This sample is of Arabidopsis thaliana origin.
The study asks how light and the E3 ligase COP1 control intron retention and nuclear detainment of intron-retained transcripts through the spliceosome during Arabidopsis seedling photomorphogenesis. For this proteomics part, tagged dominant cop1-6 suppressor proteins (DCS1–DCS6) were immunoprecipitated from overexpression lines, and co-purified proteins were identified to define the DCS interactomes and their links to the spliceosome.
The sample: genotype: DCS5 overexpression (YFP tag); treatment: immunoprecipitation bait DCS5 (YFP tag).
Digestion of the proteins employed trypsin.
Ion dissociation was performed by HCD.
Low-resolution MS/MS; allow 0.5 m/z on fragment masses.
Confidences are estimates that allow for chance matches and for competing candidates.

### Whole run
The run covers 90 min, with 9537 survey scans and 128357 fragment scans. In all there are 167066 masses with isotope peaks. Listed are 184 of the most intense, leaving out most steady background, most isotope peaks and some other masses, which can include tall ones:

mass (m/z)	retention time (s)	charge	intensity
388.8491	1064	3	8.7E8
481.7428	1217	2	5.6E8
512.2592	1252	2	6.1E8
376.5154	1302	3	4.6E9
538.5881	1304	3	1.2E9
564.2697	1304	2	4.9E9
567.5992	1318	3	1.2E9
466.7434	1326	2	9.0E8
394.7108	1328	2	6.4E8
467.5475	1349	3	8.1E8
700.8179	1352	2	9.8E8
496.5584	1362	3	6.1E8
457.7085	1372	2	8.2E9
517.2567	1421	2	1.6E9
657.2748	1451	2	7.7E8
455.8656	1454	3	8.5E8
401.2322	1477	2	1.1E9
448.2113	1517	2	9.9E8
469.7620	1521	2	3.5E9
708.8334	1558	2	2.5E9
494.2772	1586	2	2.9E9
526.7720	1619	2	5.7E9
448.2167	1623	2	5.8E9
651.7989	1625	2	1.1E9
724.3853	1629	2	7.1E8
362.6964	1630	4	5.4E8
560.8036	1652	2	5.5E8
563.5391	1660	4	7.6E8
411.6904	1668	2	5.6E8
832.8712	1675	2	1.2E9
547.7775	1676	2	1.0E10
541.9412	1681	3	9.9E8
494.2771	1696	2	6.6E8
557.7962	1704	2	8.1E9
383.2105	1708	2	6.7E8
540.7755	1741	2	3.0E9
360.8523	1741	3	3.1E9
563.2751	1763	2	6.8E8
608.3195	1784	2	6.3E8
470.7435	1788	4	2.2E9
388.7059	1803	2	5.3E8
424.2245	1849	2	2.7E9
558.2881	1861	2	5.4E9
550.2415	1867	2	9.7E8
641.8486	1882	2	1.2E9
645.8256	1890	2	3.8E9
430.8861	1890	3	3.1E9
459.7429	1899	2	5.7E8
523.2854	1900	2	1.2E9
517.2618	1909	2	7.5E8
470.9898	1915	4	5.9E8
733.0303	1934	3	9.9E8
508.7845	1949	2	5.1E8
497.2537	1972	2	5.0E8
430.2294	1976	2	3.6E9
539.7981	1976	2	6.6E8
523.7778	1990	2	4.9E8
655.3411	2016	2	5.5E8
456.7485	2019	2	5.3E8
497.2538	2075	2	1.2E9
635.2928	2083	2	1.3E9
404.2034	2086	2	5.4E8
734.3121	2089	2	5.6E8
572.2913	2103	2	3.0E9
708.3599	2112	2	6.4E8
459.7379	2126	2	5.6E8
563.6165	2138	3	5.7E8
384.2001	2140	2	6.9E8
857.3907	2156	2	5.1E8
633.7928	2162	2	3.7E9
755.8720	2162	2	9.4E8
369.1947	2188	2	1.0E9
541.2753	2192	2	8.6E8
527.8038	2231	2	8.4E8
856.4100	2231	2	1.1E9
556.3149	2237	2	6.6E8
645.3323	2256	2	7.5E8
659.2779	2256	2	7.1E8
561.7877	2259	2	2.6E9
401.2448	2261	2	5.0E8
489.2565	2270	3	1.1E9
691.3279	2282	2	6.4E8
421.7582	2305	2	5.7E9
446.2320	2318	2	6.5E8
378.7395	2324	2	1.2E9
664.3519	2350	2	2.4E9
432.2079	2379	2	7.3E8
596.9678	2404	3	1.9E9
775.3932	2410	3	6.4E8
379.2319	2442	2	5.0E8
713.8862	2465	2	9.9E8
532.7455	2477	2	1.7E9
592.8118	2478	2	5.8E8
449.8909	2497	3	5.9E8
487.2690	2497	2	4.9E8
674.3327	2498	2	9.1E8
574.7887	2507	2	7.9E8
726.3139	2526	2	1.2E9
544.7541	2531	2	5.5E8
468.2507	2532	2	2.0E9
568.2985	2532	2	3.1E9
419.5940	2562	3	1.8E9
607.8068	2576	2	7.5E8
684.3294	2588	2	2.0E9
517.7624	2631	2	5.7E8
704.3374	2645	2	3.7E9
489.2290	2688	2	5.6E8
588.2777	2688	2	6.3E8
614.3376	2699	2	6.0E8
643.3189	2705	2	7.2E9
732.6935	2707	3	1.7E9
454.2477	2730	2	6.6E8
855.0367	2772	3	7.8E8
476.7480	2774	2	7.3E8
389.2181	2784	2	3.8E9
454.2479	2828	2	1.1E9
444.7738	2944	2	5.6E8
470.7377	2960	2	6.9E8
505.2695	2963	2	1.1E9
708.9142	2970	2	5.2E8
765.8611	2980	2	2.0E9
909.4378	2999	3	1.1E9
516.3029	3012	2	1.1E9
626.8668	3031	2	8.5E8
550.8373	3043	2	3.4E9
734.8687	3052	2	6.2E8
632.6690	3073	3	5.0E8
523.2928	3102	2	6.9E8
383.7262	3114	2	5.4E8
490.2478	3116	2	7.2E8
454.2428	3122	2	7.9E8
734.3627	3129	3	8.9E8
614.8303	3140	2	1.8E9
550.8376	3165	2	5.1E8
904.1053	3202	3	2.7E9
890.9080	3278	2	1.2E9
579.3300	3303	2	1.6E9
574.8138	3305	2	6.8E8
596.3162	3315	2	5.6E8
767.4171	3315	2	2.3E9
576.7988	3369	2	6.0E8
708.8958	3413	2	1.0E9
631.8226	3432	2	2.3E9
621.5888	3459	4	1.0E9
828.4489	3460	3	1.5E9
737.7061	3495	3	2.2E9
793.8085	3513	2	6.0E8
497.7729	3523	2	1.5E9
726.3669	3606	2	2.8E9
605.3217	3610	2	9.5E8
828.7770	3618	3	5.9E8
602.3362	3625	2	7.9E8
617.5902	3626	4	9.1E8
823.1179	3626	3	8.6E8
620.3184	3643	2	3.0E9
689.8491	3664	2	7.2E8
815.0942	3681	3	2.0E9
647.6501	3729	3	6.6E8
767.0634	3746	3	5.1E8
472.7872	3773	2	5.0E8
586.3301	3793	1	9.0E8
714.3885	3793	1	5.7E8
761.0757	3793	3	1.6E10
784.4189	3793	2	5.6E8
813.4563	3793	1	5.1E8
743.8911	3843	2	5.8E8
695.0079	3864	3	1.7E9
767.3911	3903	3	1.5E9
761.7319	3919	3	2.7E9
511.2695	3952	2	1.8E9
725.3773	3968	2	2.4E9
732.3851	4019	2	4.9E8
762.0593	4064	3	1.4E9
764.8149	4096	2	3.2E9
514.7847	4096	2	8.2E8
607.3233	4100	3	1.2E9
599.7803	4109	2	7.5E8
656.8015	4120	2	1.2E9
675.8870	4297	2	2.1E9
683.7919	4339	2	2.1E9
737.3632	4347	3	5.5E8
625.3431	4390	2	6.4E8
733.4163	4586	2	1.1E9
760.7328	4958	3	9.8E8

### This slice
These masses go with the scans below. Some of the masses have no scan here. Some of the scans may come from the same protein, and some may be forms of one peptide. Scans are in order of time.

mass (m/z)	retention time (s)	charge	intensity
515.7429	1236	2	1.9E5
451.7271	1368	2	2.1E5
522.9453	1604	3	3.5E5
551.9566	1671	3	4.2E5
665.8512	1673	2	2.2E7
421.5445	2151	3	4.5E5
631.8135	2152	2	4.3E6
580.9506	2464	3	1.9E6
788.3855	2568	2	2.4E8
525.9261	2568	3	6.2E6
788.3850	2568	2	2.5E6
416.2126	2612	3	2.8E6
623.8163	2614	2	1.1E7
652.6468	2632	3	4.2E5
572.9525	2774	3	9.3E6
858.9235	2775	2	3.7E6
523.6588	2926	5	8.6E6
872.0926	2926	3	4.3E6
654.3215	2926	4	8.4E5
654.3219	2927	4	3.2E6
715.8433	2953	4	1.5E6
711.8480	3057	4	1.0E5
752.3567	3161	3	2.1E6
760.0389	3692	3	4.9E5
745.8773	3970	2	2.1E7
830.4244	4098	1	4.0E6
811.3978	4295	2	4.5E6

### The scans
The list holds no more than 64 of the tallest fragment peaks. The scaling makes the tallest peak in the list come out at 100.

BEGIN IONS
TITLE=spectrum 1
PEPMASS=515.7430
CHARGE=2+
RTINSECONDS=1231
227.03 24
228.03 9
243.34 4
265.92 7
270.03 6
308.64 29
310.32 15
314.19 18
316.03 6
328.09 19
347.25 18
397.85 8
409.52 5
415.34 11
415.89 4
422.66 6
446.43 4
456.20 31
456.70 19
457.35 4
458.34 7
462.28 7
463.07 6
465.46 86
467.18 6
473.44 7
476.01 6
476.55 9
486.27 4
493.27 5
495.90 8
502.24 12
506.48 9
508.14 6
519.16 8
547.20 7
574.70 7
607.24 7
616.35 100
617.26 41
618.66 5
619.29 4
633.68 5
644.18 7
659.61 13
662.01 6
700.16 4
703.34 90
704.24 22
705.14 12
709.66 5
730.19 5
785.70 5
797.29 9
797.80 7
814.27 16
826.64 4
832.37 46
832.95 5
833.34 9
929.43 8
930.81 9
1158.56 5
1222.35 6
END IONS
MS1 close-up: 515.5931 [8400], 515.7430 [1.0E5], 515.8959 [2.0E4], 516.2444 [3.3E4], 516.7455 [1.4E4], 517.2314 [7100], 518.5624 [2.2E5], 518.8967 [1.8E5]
Annotation:
m/z 308.64: y6 2+
m/z 328.09: b3
m/z 347.25: y3
m/z 415.34: b4
m/z 456.20: y9-H2O 2+
m/z 462.28: y4
m/z 465.46: y9 2+
m/z 502.24: y5-NH3
m/z 616.35: y6
m/z 617.26: y6 isotope
m/z 703.34: y7
m/z 704.24: y7 isotope
m/z 832.37: y8
m/z 929.43: y9
Hits:
#1 TPESPGDATR, 0.99
Source protein: Transketolase-1, chloroplastic (TKL-1, Q8RWV0)

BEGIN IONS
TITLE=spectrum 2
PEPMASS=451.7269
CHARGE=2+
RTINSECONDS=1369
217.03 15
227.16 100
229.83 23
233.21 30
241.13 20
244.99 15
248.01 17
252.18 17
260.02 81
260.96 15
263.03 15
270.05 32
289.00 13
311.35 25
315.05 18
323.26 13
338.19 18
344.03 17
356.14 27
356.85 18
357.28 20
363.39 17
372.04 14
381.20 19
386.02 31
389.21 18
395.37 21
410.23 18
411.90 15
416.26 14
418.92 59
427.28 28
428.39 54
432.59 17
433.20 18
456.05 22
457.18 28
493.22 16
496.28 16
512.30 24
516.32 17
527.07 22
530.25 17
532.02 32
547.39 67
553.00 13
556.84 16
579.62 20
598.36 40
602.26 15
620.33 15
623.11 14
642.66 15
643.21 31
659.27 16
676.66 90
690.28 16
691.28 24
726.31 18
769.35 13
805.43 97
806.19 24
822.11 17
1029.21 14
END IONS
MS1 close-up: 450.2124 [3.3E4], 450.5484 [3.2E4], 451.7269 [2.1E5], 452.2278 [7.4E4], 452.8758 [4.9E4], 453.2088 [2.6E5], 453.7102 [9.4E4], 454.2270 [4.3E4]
Annotation:
m/z 227.16: b2
m/z 338.19: b3-H2O
m/z 356.14: b3
m/z 389.21: y3
m/z 427.28: b4
m/z 496.28: b5-H2O
m/z 547.39: y5
m/z 643.21: b6
m/z 805.43: y7
Hits:
#1 PEEASELK, 0.99
Source protein: Transketolase-1, chloroplastic (TKL-1, Q8RWV0)

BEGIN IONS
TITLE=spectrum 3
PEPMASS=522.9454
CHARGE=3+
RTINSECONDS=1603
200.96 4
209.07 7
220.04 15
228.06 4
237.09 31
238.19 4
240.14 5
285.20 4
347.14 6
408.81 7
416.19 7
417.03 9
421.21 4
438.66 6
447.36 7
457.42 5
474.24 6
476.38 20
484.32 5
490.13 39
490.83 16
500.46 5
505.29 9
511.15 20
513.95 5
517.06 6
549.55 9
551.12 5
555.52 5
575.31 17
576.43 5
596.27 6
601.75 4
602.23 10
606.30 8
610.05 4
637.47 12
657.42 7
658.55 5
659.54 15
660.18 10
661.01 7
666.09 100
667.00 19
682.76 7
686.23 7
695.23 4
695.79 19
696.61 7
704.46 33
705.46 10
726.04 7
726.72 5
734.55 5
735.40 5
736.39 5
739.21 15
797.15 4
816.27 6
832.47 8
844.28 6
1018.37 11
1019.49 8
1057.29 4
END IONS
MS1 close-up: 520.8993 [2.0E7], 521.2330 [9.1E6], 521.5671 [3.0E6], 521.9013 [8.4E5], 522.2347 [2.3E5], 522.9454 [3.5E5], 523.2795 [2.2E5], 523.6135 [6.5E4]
Annotation:
m/z 209.07: a2
m/z 237.09: b2
m/z 417.03: y7 2+
m/z 476.38: y4
m/z 490.13: y14 3+
m/z 549.55: b6
m/z 575.31: y5
m/z 576.43: y5 isotope
m/z 606.30: b7
m/z 637.47: y12 2+ or b13-H2O 2+
m/z 666.09: y13 2+
m/z 704.46: y6
m/z 705.46: y6 isotope
m/z 734.55: y14 2+
m/z 832.47: y7
m/z 1018.37: y9
m/z 1019.49: y9 isotope
Hits:
#1 VHGAALGEKEVEATR, 0.99
Source protein: Transketolase-1, chloroplastic (TKL-1, Q8RWV0) (or a close relative)

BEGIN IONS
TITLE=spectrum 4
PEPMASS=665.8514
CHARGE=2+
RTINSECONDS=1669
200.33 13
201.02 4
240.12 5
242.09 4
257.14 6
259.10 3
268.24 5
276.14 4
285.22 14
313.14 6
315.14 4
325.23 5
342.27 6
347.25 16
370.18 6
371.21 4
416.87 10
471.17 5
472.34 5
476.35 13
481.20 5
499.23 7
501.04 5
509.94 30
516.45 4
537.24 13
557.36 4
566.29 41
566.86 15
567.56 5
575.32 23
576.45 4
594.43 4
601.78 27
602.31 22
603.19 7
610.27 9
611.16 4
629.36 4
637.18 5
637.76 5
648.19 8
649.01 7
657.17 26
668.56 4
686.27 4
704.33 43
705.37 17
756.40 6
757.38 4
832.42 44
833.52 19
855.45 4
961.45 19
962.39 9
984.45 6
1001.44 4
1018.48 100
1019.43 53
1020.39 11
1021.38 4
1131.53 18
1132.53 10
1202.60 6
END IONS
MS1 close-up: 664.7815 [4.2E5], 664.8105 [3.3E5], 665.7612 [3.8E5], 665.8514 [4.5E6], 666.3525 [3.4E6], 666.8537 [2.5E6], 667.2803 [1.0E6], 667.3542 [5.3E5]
Against scan 3, the neutral mass is about 236.13 Da lighter. Recurring here: scan 3's y4, y5, y6, y7, y7 2+ and y9. Shifted by that mass: scan 3's b6 to 313.14 (b4 here), b7 to 370.18 (b5 here).
Annotation:
m/z 259.10: y2-NH3
m/z 276.14: y2
m/z 285.22: a4
m/z 313.14: b4
m/z 342.27: a5
m/z 347.25: y3
m/z 370.18: b5
m/z 416.87: y7 2+
m/z 476.35: y4
m/z 499.23: b6
m/z 509.94: y9 2+
m/z 566.29: y10 2+
m/z 575.32: y5
m/z 576.45: y5 isotope
m/z 601.78: y11 2+
m/z 610.27: b7-NH3
m/z 611.16: b7-NH3 isotope
m/z 686.27: y6-H2O
m/z 704.33: y6
m/z 705.37: y6 isotope
m/z 756.40: b8
m/z 757.38: b8 isotope
m/z 832.42: y7
m/z 833.52: y7 isotope
m/z 855.45: b9
m/z 961.45: y8
m/z 962.39: y8 isotope
m/z 984.45: b10
m/z 1001.44: y9-NH3
m/z 1018.48: y9
m/z 1019.43: y9 isotope
m/z 1131.53: y10
m/z 1132.53: y10 isotope
m/z 1202.60: y11
Hits:
#1 GAALGEKEVEATR, 0.99
Source protein: Transketolase-1, chloroplastic (TKL-1, Q8RWV0) (or a close relative)

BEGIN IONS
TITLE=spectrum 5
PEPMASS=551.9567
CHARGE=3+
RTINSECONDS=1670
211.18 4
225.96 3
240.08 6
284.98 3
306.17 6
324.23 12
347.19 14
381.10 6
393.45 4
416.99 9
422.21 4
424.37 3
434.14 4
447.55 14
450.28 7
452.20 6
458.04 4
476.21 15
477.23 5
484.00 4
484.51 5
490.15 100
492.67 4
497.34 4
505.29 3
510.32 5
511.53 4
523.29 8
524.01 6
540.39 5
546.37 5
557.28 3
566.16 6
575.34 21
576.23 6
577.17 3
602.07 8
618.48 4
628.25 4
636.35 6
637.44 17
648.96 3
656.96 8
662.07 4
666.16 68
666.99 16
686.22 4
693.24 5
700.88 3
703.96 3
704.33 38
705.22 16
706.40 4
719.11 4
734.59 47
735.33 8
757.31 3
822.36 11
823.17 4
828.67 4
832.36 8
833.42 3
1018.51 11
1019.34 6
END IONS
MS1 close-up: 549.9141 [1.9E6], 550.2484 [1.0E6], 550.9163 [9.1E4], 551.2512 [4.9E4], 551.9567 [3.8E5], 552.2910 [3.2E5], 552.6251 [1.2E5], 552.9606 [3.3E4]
Compared with scan 3, this peptide measures about 87.03 Da heavier. Shared peaks include that scan's y5, y6, y7, y7 2+, y9, y13 2+, y14 2+ and y14 3+. Moved by the same mass: that scan's b2 to 324.23 (b3 here), b6 to 636.35 (b7 here).
Annotation:
m/z 306.17: b3-H2O
m/z 324.23: b3
m/z 347.19: y3
m/z 381.10: b4
m/z 416.99: y7 2+
m/z 452.20: b5
m/z 476.21: y4
m/z 477.23: y4 isotope
m/z 490.15: y14 3+
m/z 505.29: b6-H2O
m/z 523.29: b6
m/z 540.39: b11 2+
m/z 575.34: y5
m/z 576.23: y5 isotope
m/z 636.35: b7
m/z 637.44: y12 2+
m/z 656.96: y13-H2O 2+
m/z 666.16: y13 2+
m/z 704.33: y6
m/z 705.22: y6 isotope
m/z 734.59: y14 2+
m/z 822.36: b9
m/z 823.17: b9 isotope
m/z 832.36: y7
m/z 833.42: y7 isotope
m/z 1018.51: y9
m/z 1019.34: y9 isotope
Hits:
#1 SVHGAALGEKEVEATR, 0.99
Source protein: Transketolase-1, chloroplastic (TKL-1, Q8RWV0) (or a close relative)

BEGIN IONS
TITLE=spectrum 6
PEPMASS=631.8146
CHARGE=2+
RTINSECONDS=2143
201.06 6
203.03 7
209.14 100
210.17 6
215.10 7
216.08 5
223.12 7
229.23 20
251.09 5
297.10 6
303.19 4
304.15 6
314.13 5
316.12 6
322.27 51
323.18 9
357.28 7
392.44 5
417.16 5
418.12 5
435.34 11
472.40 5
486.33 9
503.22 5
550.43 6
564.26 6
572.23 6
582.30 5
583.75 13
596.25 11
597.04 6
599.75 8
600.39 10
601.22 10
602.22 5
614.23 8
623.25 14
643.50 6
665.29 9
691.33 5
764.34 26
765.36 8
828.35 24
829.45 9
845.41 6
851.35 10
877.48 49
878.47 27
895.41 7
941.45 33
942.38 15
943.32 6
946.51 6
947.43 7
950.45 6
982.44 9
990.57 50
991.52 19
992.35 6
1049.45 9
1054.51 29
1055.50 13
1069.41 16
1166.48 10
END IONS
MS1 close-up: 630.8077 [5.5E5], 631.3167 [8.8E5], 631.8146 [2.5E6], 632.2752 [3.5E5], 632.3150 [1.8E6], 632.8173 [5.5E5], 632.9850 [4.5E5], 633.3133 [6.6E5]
Annotation:
m/z 209.14: b2
m/z 322.27: y2 or b3
m/z 435.34: b4
m/z 550.43: y4
m/z 596.25: y9 2+
m/z 665.29: y5
m/z 828.35: y6
m/z 829.45: y6 isotope
m/z 941.45: y7
m/z 942.38: y7 isotope
m/z 1054.51: y8
m/z 1055.50: y8 isotope
Hits:
#1 AHILYDEVM[+15.9949]R, 0.99
Source protein: Transketolase-1, chloroplastic (TKL-1, Q8RWV0)

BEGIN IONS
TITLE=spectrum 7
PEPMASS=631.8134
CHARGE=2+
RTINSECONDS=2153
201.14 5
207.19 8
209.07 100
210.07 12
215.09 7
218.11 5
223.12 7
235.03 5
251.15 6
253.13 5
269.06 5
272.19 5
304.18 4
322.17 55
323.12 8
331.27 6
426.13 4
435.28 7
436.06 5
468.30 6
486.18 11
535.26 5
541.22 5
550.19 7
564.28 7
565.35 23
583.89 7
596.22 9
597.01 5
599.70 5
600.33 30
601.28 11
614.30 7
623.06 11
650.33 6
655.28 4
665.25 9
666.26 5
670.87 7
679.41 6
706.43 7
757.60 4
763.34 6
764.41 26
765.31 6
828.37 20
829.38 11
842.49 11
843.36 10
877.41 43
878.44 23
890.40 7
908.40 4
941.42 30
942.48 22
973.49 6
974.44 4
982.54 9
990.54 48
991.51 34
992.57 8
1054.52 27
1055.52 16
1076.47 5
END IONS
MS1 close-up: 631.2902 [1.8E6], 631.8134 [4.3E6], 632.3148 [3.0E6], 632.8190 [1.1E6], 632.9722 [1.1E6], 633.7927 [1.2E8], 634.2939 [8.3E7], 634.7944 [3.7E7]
Same precursor as scan 6 and at about the same time. Shared peaks include that scan's b2, b4, y4, y5, y6, y7, y8 and y9 2+.
Annotation:
m/z 209.07: b2
m/z 322.17: y2 or b3
m/z 435.28: b4
m/z 550.19: y4
m/z 596.22: y9 2+
m/z 623.06: precursor-H2O 2+
m/z 665.25: y5
m/z 666.26: y5 isotope
m/z 828.37: y6
m/z 829.38: y6 isotope
m/z 842.49: b7
m/z 941.42: y7
m/z 942.48: y7 isotope
m/z 1054.52: y8
m/z 1055.52: y8 isotope
Hits:
#1 AHILYDEVM[+15.9949]R, 0.99
Source protein: Transketolase-1, chloroplastic (TKL-1, Q8RWV0)

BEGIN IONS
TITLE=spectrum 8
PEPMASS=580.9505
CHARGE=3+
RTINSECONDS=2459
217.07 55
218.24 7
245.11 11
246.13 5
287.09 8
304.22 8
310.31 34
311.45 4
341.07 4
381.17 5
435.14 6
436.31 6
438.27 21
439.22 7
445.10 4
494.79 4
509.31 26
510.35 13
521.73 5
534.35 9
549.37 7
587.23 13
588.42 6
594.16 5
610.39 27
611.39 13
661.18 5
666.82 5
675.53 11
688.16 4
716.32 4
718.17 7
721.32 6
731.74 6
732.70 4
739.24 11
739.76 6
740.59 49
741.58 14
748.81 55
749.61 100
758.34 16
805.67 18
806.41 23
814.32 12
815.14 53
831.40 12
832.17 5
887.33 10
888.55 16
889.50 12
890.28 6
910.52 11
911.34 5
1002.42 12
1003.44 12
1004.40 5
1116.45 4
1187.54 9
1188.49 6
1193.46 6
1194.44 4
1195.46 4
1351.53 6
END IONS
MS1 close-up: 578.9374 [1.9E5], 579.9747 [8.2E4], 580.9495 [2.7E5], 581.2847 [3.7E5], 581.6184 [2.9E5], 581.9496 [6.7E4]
Annotation:
m/z 217.07: a2
m/z 245.11: b2
m/z 310.31: y2
m/z 381.17: y3
m/z 438.27: y4
m/z 439.22: y4 isotope
m/z 509.31: y5
m/z 610.39: y6
m/z 611.39: y6 isotope
m/z 675.53: y13 2+
m/z 721.32: y7-H2O
m/z 739.24: y7
m/z 748.81: y14 2+
m/z 805.67: y15-H2O 2+
m/z 814.32: y15 2+ or b7-NH3
m/z 831.40: b7
m/z 888.55: b8
m/z 889.50: b8 isotope
m/z 910.52: y9
m/z 911.34: y9 isotope
m/z 1002.42: b9
m/z 1193.46: y12
m/z 1194.44: y12 isotope
Hits:
#1 LMFRPADGNETAGAYK, 0.99
Source protein: Transketolase-1, chloroplastic (TKL-1, Q8RWV0)

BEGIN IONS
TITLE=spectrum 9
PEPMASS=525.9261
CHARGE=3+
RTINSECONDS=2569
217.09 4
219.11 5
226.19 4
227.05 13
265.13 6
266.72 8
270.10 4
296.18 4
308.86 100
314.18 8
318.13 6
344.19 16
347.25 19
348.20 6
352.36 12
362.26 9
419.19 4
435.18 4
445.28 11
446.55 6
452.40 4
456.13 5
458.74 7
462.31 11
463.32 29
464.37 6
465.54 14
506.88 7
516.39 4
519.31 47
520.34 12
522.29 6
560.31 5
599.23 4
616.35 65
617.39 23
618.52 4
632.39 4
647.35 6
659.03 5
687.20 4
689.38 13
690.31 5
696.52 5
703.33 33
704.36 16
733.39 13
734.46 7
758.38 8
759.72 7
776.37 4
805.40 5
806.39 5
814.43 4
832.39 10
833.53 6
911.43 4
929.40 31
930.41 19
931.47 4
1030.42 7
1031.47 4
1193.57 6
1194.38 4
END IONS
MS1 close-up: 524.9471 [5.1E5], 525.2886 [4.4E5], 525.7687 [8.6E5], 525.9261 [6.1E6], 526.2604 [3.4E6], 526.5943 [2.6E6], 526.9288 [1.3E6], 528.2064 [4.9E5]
Compared with scan 1, this peptide measures about 545.29 Da heavier. Recurring here: that scan's y3, y4, y6, y6 2+, y7, y8, y9 and y9 2+.
Annotation:
m/z 308.86: y6 2+
m/z 347.25: y3
m/z 352.36: y7 2+
m/z 445.28: y4-NH3
m/z 462.31: y4
m/z 465.54: y9 2+
m/z 519.31: y5
m/z 520.34: y5 isotope
m/z 616.35: y6
m/z 617.39: y6 isotope
m/z 647.35: b6
m/z 696.52: y13 2+
m/z 703.33: y7
m/z 704.36: y7 isotope
m/z 814.43: y8-H2O
m/z 832.39: y8
m/z 833.53: y8 isotope
m/z 911.43: y9-H2O
m/z 929.40: y9
m/z 930.41: y9 isotope
m/z 1030.42: y10
m/z 1031.47: y10 isotope
m/z 1193.57: y11
m/z 1194.38: y11 isotope
Hits:
#1 ALPTYTPESPGDATR, 0.99
Source protein: Transketolase-1, chloroplastic (TKL-1, Q8RWV0)

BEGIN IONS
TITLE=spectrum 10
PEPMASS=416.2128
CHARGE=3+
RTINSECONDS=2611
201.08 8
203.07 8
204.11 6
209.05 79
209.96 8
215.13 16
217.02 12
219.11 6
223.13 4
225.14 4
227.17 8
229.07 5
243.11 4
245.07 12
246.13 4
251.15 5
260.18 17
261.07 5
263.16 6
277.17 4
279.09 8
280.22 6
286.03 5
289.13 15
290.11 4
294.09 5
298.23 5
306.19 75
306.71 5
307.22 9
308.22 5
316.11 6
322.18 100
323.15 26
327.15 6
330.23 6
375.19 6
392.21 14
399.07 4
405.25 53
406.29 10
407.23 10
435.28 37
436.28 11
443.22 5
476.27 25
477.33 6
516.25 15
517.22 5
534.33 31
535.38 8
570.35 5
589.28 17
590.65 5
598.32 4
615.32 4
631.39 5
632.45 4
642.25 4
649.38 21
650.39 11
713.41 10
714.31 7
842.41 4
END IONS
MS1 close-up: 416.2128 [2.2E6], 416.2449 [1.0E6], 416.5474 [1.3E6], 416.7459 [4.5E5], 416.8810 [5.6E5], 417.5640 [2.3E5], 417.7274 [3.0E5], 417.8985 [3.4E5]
Relative to scan 7, this peptide measures about 16.00 Da lighter. Recurring here: scan 7's b2, b4 and b7. Shifted by that mass: that scan's y4 to 534.33, y5 to 649.38.
Annotation:
m/z 203.07: y3 2+
m/z 209.05: b2
m/z 289.13: y2-NH3
m/z 306.19: y2
m/z 322.18: b3
m/z 405.25: y3
m/z 406.29: y3 isotope
m/z 435.28: b4
m/z 436.28: b4 isotope
m/z 516.25: y4-H2O
m/z 534.33: y4
m/z 535.38: y4 isotope
m/z 598.32: b5
m/z 649.38: y5
m/z 650.39: y5 isotope
m/z 713.41: b6
m/z 842.41: b7
Hits:
#1 AHILYDEVMR, 0.99
Source protein: Transketolase-1, chloroplastic (TKL-1, Q8RWV0)

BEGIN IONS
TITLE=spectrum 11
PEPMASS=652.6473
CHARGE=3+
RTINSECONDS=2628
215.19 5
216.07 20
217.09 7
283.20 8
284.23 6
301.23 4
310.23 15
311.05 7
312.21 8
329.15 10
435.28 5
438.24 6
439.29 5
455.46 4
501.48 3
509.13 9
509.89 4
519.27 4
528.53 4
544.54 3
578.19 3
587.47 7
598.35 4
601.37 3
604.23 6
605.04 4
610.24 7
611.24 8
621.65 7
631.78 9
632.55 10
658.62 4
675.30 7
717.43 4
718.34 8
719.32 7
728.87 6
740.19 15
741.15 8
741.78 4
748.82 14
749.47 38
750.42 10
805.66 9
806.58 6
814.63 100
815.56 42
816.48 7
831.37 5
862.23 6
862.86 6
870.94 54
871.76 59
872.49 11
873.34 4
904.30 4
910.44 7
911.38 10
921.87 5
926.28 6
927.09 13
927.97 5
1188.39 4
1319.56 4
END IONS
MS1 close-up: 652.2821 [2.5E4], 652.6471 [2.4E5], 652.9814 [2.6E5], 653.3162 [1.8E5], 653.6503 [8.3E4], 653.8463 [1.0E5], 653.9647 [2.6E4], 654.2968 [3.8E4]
Compared with scan 8, this peptide measures about 215.09 Da heavier. Shared peaks include that scan's y2, y4, y5, y6, y9, y13 2+ and y14 2+.
Annotation:
m/z 216.07: b2
m/z 301.23: a3
m/z 310.23: y2
m/z 312.21: b3-NH3
m/z 329.15: b3
m/z 438.24: y4
m/z 509.13: y5
m/z 610.24: y6
m/z 675.30: y13 2+
m/z 748.82: y14 2+
m/z 805.66: y15-H2O 2+ or y15-NH3 2+
m/z 814.63: y15 2+
m/z 870.94: y16 2+
m/z 910.44: y9
Hits:
#1 NTLMFRPADGNETAGAYK, 0.99
Source protein: Transketolase-1, chloroplastic (TKL-1, Q8RWV0)

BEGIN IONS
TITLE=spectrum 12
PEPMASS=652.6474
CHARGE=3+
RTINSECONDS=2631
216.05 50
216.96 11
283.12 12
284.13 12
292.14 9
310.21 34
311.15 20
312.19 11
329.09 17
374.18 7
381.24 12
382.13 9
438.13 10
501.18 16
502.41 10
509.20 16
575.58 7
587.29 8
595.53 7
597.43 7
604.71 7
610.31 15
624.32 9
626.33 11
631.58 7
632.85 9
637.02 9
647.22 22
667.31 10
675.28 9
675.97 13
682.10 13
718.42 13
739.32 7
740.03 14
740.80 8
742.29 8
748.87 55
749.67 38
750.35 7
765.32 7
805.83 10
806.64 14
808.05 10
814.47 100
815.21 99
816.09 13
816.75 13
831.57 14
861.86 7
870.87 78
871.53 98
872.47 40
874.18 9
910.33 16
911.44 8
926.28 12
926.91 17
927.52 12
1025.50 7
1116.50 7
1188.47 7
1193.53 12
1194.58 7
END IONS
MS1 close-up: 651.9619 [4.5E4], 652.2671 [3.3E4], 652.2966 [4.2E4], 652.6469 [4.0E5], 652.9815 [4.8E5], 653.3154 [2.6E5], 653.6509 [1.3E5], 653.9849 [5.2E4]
The same precursor as scan 11 and at about the same time. The peaks in common include scan 11's y4, y5, y6, y9, y13 2+, y14 2+, y15 2+ and y16 2+.
Annotation:
m/z 216.05: b2
m/z 292.14: y2-H2O
m/z 310.21: y2
m/z 329.09: b3
m/z 381.24: y3
m/z 438.13: y4
m/z 509.20: y5
m/z 597.43: y12 2+
m/z 610.31: y6
m/z 675.28: y13 2+
m/z 739.32: y7
m/z 748.87: y14 2+
m/z 814.47: y15 2+
m/z 861.86: y16-H2O 2+
m/z 870.87: y16 2+
m/z 910.33: y9
m/z 911.44: y9 isotope
m/z 1025.50: y10
m/z 1193.53: y12
m/z 1194.58: y12 isotope
Hits:
#1 NTLMFRPADGNETAGAYK, 0.99
Source protein: Transketolase-1, chloroplastic (TKL-1, Q8RWV0)

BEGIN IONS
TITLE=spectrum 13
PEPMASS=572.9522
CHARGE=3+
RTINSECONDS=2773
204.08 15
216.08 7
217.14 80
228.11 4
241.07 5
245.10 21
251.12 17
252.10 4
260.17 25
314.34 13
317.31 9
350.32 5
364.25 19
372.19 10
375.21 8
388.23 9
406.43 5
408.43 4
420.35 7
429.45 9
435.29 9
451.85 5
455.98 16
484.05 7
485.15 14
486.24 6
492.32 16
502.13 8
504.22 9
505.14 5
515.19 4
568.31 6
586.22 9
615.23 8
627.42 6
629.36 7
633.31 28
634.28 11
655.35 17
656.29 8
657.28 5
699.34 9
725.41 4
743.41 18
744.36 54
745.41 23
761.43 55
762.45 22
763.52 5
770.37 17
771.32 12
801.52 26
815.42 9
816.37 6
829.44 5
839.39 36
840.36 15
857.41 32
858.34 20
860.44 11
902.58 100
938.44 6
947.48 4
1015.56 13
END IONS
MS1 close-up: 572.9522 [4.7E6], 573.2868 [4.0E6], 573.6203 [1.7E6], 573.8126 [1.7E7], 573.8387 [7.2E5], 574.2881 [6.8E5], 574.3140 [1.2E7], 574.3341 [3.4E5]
Annotation:
m/z 251.12: b2
m/z 260.17: y2
m/z 317.31: y5 2+
m/z 364.25: b3
m/z 375.21: y3
m/z 420.35: b8-H2O 2+
m/z 429.45: b8 2+
m/z 435.29: b4
m/z 492.32: b5
m/z 504.22: y4
m/z 633.31: y5
m/z 634.28: y5 isotope
m/z 655.35: b6
m/z 656.29: b6 isotope
m/z 743.41: y6-H2O
m/z 744.36: y6-NH3
m/z 745.41: y6-NH3 isotope
m/z 761.43: y6
m/z 762.45: y6 isotope
m/z 770.37: b7
m/z 839.39: b8-H2O
m/z 840.36: b8-H2O isotope
m/z 857.41: b8
m/z 858.34: b8 isotope
m/z 860.44: y7
m/z 938.44: b9-H2O
m/z 947.48: y8
Hits:
#1 LHLAGYDSVQEEDLK, 0.99
Source protein: Transketolase-1, chloroplastic (TKL-1, Q8RWV0)

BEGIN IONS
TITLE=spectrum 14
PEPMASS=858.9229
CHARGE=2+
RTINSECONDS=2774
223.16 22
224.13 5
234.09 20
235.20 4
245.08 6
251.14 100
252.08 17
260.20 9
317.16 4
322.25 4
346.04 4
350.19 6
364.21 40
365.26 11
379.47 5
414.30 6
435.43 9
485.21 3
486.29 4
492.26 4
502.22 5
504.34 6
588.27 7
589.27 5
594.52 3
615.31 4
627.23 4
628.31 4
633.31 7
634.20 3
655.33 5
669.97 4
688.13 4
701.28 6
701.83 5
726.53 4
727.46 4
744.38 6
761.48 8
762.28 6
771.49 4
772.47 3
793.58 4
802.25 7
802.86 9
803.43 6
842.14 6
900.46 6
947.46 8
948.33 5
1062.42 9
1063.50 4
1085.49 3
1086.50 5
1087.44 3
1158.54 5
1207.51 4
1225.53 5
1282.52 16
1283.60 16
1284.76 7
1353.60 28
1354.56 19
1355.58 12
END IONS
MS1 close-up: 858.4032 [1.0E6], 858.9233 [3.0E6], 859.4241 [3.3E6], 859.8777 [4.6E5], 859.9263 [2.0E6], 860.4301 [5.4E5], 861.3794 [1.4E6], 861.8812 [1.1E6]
Same neutral mass as scan 13, at another charge and at about the same time. Recurring here: that scan's b4, b5, b6, y2, y4, y5, y6 and y8.
Annotation:
m/z 223.16: a2
m/z 234.09: b2-NH3
m/z 251.14: b2
m/z 260.20: y2
m/z 364.21: b3
m/z 365.26: b3 isotope
m/z 435.43: b4
m/z 486.29: y4-H2O
m/z 492.26: b5
m/z 504.34: y4
m/z 615.31: y5-H2O
m/z 633.31: y5
m/z 634.20: y5 isotope
m/z 655.33: b6
m/z 744.38: y6-NH3
m/z 761.48: y6
m/z 802.86: y14 2+
m/z 947.46: y8
m/z 948.33: y8 isotope
m/z 1062.42: y9
m/z 1063.50: y9 isotope
m/z 1207.51: y10-H2O
m/z 1225.53: y10
m/z 1282.52: y11
m/z 1283.60: y11 isotope
m/z 1353.60: y12
m/z 1354.56: y12 isotope
Hits:
#1 LHLAGYDSVQEEDLK, 0.99
Source protein: Transketolase-1, chloroplastic (TKL-1, Q8RWV0)

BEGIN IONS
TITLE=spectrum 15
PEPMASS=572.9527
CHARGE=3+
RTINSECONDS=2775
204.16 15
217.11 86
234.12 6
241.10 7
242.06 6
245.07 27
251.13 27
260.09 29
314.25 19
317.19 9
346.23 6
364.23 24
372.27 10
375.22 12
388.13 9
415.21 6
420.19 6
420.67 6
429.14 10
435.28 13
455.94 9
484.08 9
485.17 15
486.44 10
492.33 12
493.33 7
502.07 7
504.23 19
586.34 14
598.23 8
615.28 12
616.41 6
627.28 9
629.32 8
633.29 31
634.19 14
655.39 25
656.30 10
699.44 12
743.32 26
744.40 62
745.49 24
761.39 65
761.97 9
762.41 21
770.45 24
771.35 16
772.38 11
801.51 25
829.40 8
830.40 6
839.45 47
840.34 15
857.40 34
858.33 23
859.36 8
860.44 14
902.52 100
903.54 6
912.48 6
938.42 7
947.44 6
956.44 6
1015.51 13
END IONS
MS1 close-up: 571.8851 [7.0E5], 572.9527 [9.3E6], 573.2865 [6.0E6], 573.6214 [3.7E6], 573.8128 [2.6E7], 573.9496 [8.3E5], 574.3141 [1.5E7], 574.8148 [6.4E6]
The same precursor as scan 13 and at about the same time. Recurring here: that scan's y2, y3, y4, y5, y5 2+, y6, y7 and y8.
Annotation:
m/z 251.13: b2
m/z 260.09: y2
m/z 317.19: y5 2+
m/z 346.23: b3-H2O
m/z 364.23: b3
m/z 375.22: y3
m/z 420.19: b8-H2O 2+
m/z 429.14: b8 2+
m/z 435.28: b4
m/z 492.33: b5
m/z 504.23: y4
m/z 615.28: y5-H2O
m/z 616.41: y5-H2O isotope
m/z 633.29: y5
m/z 634.19: y5 isotope
m/z 655.39: b6
m/z 656.30: b6 isotope
m/z 743.32: y6-H2O
m/z 761.39: y6
m/z 770.45: b7
m/z 857.40: b8
m/z 858.33: b8 isotope
m/z 860.44: y7
m/z 938.42: b9-H2O
m/z 947.44: y8
m/z 956.44: b9
Hits:
#1 LHLAGYDSVQEEDLK, 0.99
Source protein: Transketolase-1, chloroplastic (TKL-1, Q8RWV0)

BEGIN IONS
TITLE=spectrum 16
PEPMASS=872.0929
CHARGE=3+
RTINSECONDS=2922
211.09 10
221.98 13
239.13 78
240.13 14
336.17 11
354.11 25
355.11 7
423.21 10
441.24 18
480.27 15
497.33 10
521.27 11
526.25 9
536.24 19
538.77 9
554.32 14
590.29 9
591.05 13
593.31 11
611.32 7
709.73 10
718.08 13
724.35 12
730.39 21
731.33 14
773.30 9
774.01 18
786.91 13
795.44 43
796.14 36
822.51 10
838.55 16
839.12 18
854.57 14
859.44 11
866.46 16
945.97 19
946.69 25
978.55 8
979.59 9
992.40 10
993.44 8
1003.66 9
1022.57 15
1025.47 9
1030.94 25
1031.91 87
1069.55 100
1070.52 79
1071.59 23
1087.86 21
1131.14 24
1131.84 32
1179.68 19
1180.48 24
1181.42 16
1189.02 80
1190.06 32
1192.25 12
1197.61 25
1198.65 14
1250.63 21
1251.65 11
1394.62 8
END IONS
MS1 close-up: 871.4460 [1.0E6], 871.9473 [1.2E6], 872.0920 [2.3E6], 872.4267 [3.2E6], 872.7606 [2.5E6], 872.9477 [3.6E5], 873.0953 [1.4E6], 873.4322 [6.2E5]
Annotation:
m/z 211.09: a2
m/z 239.13: b2
m/z 336.17: b3-H2O
m/z 354.11: b3
m/z 355.11: b3 isotope
m/z 423.21: b4-H2O
m/z 441.24: b4
m/z 480.27: y4
m/z 536.24: b5-H2O
m/z 554.32: b5
m/z 590.29: b12 2+
m/z 593.31: y5
m/z 611.32: b6
m/z 724.35: b7
m/z 730.39: y6
m/z 773.30: b15 2+
m/z 795.44: y14 2+
m/z 838.55: y23 3+
m/z 859.44: y7
m/z 866.46: precursor-H2O 3+
m/z 945.97: y17 2+
m/z 1025.47: b10
m/z 1030.94: y19 2+
m/z 1069.55: y9
m/z 1070.52: y9 isotope
m/z 1087.86: y20 2+
m/z 1131.14: y21 2+
m/z 1189.02: y22 2+
m/z 1197.61: y10
m/z 1198.65: y10 isotope
Hits:
#1 THDSIGLGEDGPTHQPIEHIASFR, 0.99
Source protein: Transketolase-1, chloroplastic (TKL-1, Q8RWV0)

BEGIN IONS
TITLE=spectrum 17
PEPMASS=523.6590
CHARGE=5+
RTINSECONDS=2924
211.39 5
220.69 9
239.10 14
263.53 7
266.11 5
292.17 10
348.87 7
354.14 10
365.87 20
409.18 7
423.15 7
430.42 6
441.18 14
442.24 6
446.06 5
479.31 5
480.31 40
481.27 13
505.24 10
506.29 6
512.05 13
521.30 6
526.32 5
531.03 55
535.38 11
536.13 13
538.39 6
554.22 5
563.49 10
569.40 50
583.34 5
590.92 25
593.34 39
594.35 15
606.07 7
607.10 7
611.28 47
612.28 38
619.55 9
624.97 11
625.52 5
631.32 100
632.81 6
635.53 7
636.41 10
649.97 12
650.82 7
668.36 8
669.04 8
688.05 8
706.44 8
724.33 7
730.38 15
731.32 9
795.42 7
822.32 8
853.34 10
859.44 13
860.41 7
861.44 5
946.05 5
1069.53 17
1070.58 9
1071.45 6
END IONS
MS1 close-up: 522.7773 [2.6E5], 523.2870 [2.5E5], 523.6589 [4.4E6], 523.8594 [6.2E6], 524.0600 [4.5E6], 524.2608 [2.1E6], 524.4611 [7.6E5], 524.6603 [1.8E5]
The same neutral mass as scan 16, in a different charge state and at about the same time. The peaks in common include that scan's b7, y4, y5, y6, y7, y9, y14 2+ and y17 2+.
Annotation:
m/z 239.10: b2
m/z 354.14: b3
m/z 365.87: y6 2+
m/z 409.18: y3
m/z 423.15: b4-H2O
m/z 430.42: y7 2+
m/z 441.18: b4
m/z 480.31: y4
m/z 481.27: y4 isotope
m/z 531.03: y14 3+
m/z 535.38: y9 2+
m/z 554.22: b5
m/z 569.40: y15 3+
m/z 593.34: y5
m/z 594.35: y5 isotope
m/z 611.28: b6
m/z 631.32: y17 3+
m/z 688.05: y19 3+
m/z 724.33: b7
m/z 730.38: y6
m/z 731.32: y6 isotope
m/z 795.42: y14 2+
m/z 853.34: y15 2+
m/z 859.44: y7
m/z 860.41: y7 isotope
m/z 946.05: y17 2+
m/z 1069.53: y9
m/z 1070.58: y9 isotope
Hits:
#1 THDSIGLGEDGPTHQPIEHIASFR, 0.99
Source protein: Transketolase-1, chloroplastic (TKL-1, Q8RWV0)

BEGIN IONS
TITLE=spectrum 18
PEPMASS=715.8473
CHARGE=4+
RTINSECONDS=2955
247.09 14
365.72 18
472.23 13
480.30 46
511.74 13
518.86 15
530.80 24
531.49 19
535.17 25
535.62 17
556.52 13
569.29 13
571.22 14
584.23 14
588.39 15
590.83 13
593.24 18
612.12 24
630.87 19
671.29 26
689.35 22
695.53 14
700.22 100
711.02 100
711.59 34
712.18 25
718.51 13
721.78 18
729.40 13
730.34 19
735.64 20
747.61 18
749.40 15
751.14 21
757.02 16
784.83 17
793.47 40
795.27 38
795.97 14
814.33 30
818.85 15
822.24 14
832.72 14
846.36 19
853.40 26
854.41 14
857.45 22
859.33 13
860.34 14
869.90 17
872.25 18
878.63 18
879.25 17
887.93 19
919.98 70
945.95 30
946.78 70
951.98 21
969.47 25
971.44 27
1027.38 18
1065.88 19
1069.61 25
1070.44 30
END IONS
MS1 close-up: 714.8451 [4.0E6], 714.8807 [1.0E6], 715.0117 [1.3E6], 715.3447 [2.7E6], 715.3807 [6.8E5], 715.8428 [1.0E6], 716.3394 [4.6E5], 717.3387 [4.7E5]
Compared with scan 17, the neutral mass is about 246.10 Da heavier. The peaks in common include that scan's y4, y5, y6, y7, y9, y14 2+ and y17 2+. Moved by the same mass: that scan's b6 to 857.45 (b8 here).
Annotation:
m/z 247.09: b2
m/z 480.30: y4
m/z 593.24: y5
m/z 711.59: precursor-H2O 4+
m/z 718.51: y12 2+
m/z 730.34: y6
m/z 795.27: y14 2+
m/z 832.72: b16 2+ or y23-H2O 3+
m/z 857.45: b8
m/z 859.33: y7
m/z 945.95: y17 2+
m/z 1027.38: b10
m/z 1069.61: y9
Hits:
#1 VM[+15.9949]THDSIGLGEDGPTHQPIEHIASFR, 0.99
Source protein: Transketolase-1, chloroplastic (TKL-1, Q8RWV0)

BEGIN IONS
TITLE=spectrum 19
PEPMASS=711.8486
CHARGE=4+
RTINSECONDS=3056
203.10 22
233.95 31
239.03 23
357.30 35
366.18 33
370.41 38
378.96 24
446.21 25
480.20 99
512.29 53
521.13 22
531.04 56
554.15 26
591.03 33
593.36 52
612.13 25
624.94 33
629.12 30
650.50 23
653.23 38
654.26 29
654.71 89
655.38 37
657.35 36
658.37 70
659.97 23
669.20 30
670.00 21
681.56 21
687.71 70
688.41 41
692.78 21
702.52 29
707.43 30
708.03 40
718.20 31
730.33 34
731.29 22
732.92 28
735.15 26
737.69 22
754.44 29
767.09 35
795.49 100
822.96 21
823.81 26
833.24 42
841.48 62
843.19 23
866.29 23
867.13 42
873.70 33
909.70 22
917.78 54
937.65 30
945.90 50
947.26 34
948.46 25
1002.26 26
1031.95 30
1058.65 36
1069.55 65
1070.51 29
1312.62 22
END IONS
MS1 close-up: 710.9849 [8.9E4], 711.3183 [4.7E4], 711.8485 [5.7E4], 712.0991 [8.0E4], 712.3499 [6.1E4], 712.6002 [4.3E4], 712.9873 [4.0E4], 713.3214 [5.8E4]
Against scan 18, the neutral mass is about 15.99 Da lighter. Shared peaks include scan 18's y4, y5, y6, y9, y14 2+ and y17 2+.
Annotation:
m/z 203.10: a2
m/z 480.20: y4
m/z 593.36: y5
m/z 612.13: y16 3+
m/z 653.23: b6-H2O
m/z 687.71: y19 3+
m/z 707.43: precursor-H2O 4+
m/z 730.33: y6
m/z 754.44: y21 3+
m/z 767.09: y13 2+
m/z 795.49: y14 2+
m/z 917.78: y16 2+
m/z 945.90: y17 2+
m/z 1069.55: y9
m/z 1070.51: y9 isotope
m/z 1312.62: b13
Hits:
#1 VMTHDSIGLGEDGPTHQPIEHIASFR, 0.99
Source protein: Transketolase-1, chloroplastic (TKL-1, Q8RWV0)

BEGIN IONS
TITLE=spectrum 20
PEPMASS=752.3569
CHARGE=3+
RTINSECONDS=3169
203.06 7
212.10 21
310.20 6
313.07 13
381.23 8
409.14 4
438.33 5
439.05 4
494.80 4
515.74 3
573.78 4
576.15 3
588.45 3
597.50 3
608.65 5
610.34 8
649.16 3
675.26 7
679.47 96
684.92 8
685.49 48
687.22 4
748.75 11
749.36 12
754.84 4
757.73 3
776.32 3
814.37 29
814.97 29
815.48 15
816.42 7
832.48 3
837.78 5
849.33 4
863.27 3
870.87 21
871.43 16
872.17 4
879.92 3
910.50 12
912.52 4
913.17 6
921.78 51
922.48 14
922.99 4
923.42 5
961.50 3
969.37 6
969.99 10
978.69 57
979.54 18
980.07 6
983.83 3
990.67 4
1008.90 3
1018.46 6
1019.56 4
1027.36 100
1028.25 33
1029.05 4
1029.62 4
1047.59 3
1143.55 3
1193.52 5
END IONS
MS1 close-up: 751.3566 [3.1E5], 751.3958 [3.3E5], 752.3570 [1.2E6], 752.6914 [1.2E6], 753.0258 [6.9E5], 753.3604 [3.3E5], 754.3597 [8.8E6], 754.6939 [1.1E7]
Relative to scan 12, this peptide measures about 299.13 Da heavier. Shared peaks include scan 12's y4, y6, y9, y12, y12 2+, y13 2+, y14 2+ and y16 2+.
Annotation:
m/z 203.06: b2
m/z 310.20: y2
m/z 381.23: y3
m/z 438.33: y4
m/z 597.50: y12 2+
m/z 610.34: y6
m/z 675.26: y13 2+
m/z 685.49: y19 3+
m/z 748.75: y14 2+
m/z 814.37: y15 2+ or b15-H2O 2+
m/z 870.87: y16 2+
m/z 910.50: y9
m/z 921.78: y17 2+
m/z 978.69: y18 2+
m/z 1027.36: y19 2+
m/z 1193.52: y12
Hits:
#1 AMPNTLMFRPADGNETAGAYK, 0.99
Source protein: Transketolase-1, chloroplastic (TKL-1, Q8RWV0)

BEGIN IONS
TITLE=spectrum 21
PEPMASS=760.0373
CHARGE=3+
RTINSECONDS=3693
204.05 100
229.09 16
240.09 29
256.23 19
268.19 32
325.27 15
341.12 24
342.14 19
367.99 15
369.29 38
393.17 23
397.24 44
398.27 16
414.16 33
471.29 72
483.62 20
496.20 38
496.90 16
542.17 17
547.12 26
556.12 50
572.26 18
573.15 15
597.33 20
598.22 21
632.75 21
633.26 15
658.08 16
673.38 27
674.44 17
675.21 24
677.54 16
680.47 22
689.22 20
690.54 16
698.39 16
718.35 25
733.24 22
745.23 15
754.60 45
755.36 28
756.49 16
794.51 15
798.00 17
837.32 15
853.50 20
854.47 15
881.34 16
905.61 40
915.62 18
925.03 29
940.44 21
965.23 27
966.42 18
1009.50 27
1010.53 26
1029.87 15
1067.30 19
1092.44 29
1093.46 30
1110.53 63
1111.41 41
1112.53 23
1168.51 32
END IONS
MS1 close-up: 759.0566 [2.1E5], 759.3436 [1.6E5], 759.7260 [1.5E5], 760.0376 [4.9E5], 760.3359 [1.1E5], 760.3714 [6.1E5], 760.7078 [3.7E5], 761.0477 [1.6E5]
Annotation:
m/z 204.05: y2
m/z 256.23: b3
m/z 393.17: b4
m/z 397.24: y4-NH3
m/z 398.27: y4-NH3 isotope
m/z 414.16: y4
m/z 471.29: y5
m/z 556.12: b10 2+
m/z 572.26: y6
m/z 632.75: b12 2+
m/z 673.38: y7
m/z 680.47: b13-H2O 2+
m/z 794.51: b15-H2O 2+
m/z 1009.50: b9
m/z 1093.46: b10-NH3
m/z 1110.53: b10
m/z 1111.41: b10 isotope
m/z 1168.51: y12
Hits:
#1 TPGHPENFETPGIEVTTGPLGQ, 0.99
Source protein: Transketolase-1, chloroplastic (TKL-1, Q8RWV0)

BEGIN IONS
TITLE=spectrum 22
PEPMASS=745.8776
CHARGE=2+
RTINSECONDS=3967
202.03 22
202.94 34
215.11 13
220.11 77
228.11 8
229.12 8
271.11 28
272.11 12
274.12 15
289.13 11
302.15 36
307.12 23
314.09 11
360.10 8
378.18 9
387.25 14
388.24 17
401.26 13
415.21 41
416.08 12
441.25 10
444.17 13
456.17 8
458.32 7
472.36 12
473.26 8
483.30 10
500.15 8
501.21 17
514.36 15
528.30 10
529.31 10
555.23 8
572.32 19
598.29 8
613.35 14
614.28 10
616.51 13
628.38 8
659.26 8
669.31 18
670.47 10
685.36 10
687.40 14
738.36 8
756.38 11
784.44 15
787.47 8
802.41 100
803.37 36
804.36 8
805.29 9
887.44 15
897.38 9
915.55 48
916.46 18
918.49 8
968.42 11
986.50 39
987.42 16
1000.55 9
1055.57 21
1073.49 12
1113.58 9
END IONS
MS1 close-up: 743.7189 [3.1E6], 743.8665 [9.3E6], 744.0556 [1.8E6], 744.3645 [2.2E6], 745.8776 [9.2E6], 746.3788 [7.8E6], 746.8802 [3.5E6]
Annotation:
m/z 202.03: y2-H2O
m/z 220.11: y2
m/z 289.13: y3-H2O
m/z 307.12: y3
m/z 360.10: y4-H2O
m/z 378.18: y4
m/z 472.36: a5
m/z 500.15: b5
m/z 613.35: b6
m/z 659.26: y7-H2O
m/z 1000.55: b11
m/z 1113.58: b12
Hits:
#1 VVPGFLGGSADLASSN, 0.85
Source protein: Transketolase-1, chloroplastic (TKL-1, Q8RWV0)

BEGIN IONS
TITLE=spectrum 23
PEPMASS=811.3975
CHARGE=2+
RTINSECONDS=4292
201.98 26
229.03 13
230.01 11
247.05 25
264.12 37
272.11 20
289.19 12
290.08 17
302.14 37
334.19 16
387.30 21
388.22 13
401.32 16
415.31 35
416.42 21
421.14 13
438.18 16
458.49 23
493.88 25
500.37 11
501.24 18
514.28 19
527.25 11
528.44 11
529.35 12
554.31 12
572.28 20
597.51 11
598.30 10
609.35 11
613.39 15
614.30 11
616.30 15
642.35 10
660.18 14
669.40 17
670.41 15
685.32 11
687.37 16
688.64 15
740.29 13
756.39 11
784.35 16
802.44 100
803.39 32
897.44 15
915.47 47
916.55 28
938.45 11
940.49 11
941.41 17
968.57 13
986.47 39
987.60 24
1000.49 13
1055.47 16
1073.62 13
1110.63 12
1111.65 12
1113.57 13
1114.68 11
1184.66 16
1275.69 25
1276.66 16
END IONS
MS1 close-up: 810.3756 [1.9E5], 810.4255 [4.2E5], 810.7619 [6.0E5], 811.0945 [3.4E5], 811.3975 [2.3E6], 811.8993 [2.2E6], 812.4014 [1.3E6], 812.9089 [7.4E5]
Compared with scan 22, this peptide measures about 131.04 Da heavier. Recurring here: scan 22's b5, b6, b11 and b12. Shifted by that mass: that scan's y3 to 438.18 (y4 here).
Annotation:
m/z 247.05: y2-NH3
m/z 264.12: y2
m/z 334.19: y3-NH3
m/z 421.14: y4-NH3
m/z 438.18: y4
m/z 500.37: b5
m/z 613.39: b6
m/z 642.35: a7
m/z 802.44: precursor-H2O 2+
m/z 1000.49: b11
m/z 1113.57: b12
m/z 1114.68: b12 isotope
m/z 1184.66: b13
Hits:
#1 VVPGFLGGSADLASSNM, 0.90
Source protein: Transketolase-1, chloroplastic (TKL-1, Q8RWV0)

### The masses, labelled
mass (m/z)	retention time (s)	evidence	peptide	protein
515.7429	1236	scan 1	TPESPGDATR	TKL-1
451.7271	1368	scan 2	PEEASELK	TKL-1
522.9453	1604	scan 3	VHGAALGEKEVEATR	TKL-1 (or a close relative)
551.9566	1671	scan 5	SVHGAALGEKEVEATR	TKL-1 (or a close relative)
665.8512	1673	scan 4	GAALGEKEVEATR	TKL-1 (or a close relative)
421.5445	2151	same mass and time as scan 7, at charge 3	AHILYDEVM[+15.9949]R	TKL-1
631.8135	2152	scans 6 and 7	AHILYDEVM[+15.9949]R	TKL-1
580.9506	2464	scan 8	LMFRPADGNETAGAYK	TKL-1
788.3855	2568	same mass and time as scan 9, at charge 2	ALPTYTPESPGDATR	TKL-1
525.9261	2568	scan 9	ALPTYTPESPGDATR	TKL-1
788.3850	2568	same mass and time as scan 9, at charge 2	ALPTYTPESPGDATR	TKL-1
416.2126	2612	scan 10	AHILYDEVMR	TKL-1
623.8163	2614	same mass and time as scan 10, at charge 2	AHILYDEVMR	TKL-1
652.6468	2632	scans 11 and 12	NTLMFRPADGNETAGAYK	TKL-1
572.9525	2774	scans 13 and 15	LHLAGYDSVQEEDLK	TKL-1
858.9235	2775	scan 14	LHLAGYDSVQEEDLK	TKL-1
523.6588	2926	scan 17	THDSIGLGEDGPTHQPIEHIASFR	TKL-1
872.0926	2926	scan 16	THDSIGLGEDGPTHQPIEHIASFR	TKL-1
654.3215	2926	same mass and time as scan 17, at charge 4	THDSIGLGEDGPTHQPIEHIASFR	TKL-1
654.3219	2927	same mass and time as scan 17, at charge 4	THDSIGLGEDGPTHQPIEHIASFR	TKL-1
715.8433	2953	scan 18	VM[+15.9949]THDSIGLGEDGPTHQPIEHIASFR	TKL-1
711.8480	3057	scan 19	VMTHDSIGLGEDGPTHQPIEHIASFR	TKL-1
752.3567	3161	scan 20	AMPNTLMFRPADGNETAGAYK	TKL-1
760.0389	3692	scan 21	TPGHPENFETPGIEVTTGPLGQ	TKL-1
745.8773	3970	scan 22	VVPGFLGGSADLASSN	TKL-1
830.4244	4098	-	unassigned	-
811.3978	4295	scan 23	VVPGFLGGSADLASSNM	TKL-1

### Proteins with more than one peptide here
- Scans 1, 2, 3, 4, 5, 6, 7, 8, 9, 10, 11, 12, 13, 14, 15, 16, 17, 18, 19, 20, 21, 22 and 23: 16 peptides of Transketolase-1, chloroplastic (TKL-1, Q8RWV0). These scans cover residues 114-123, 152-166, 175-196, 338-353, 399-406, 420-434, 447-463 and 536-582 of its 741 residues. 3 of the peptides could also come from a close relative.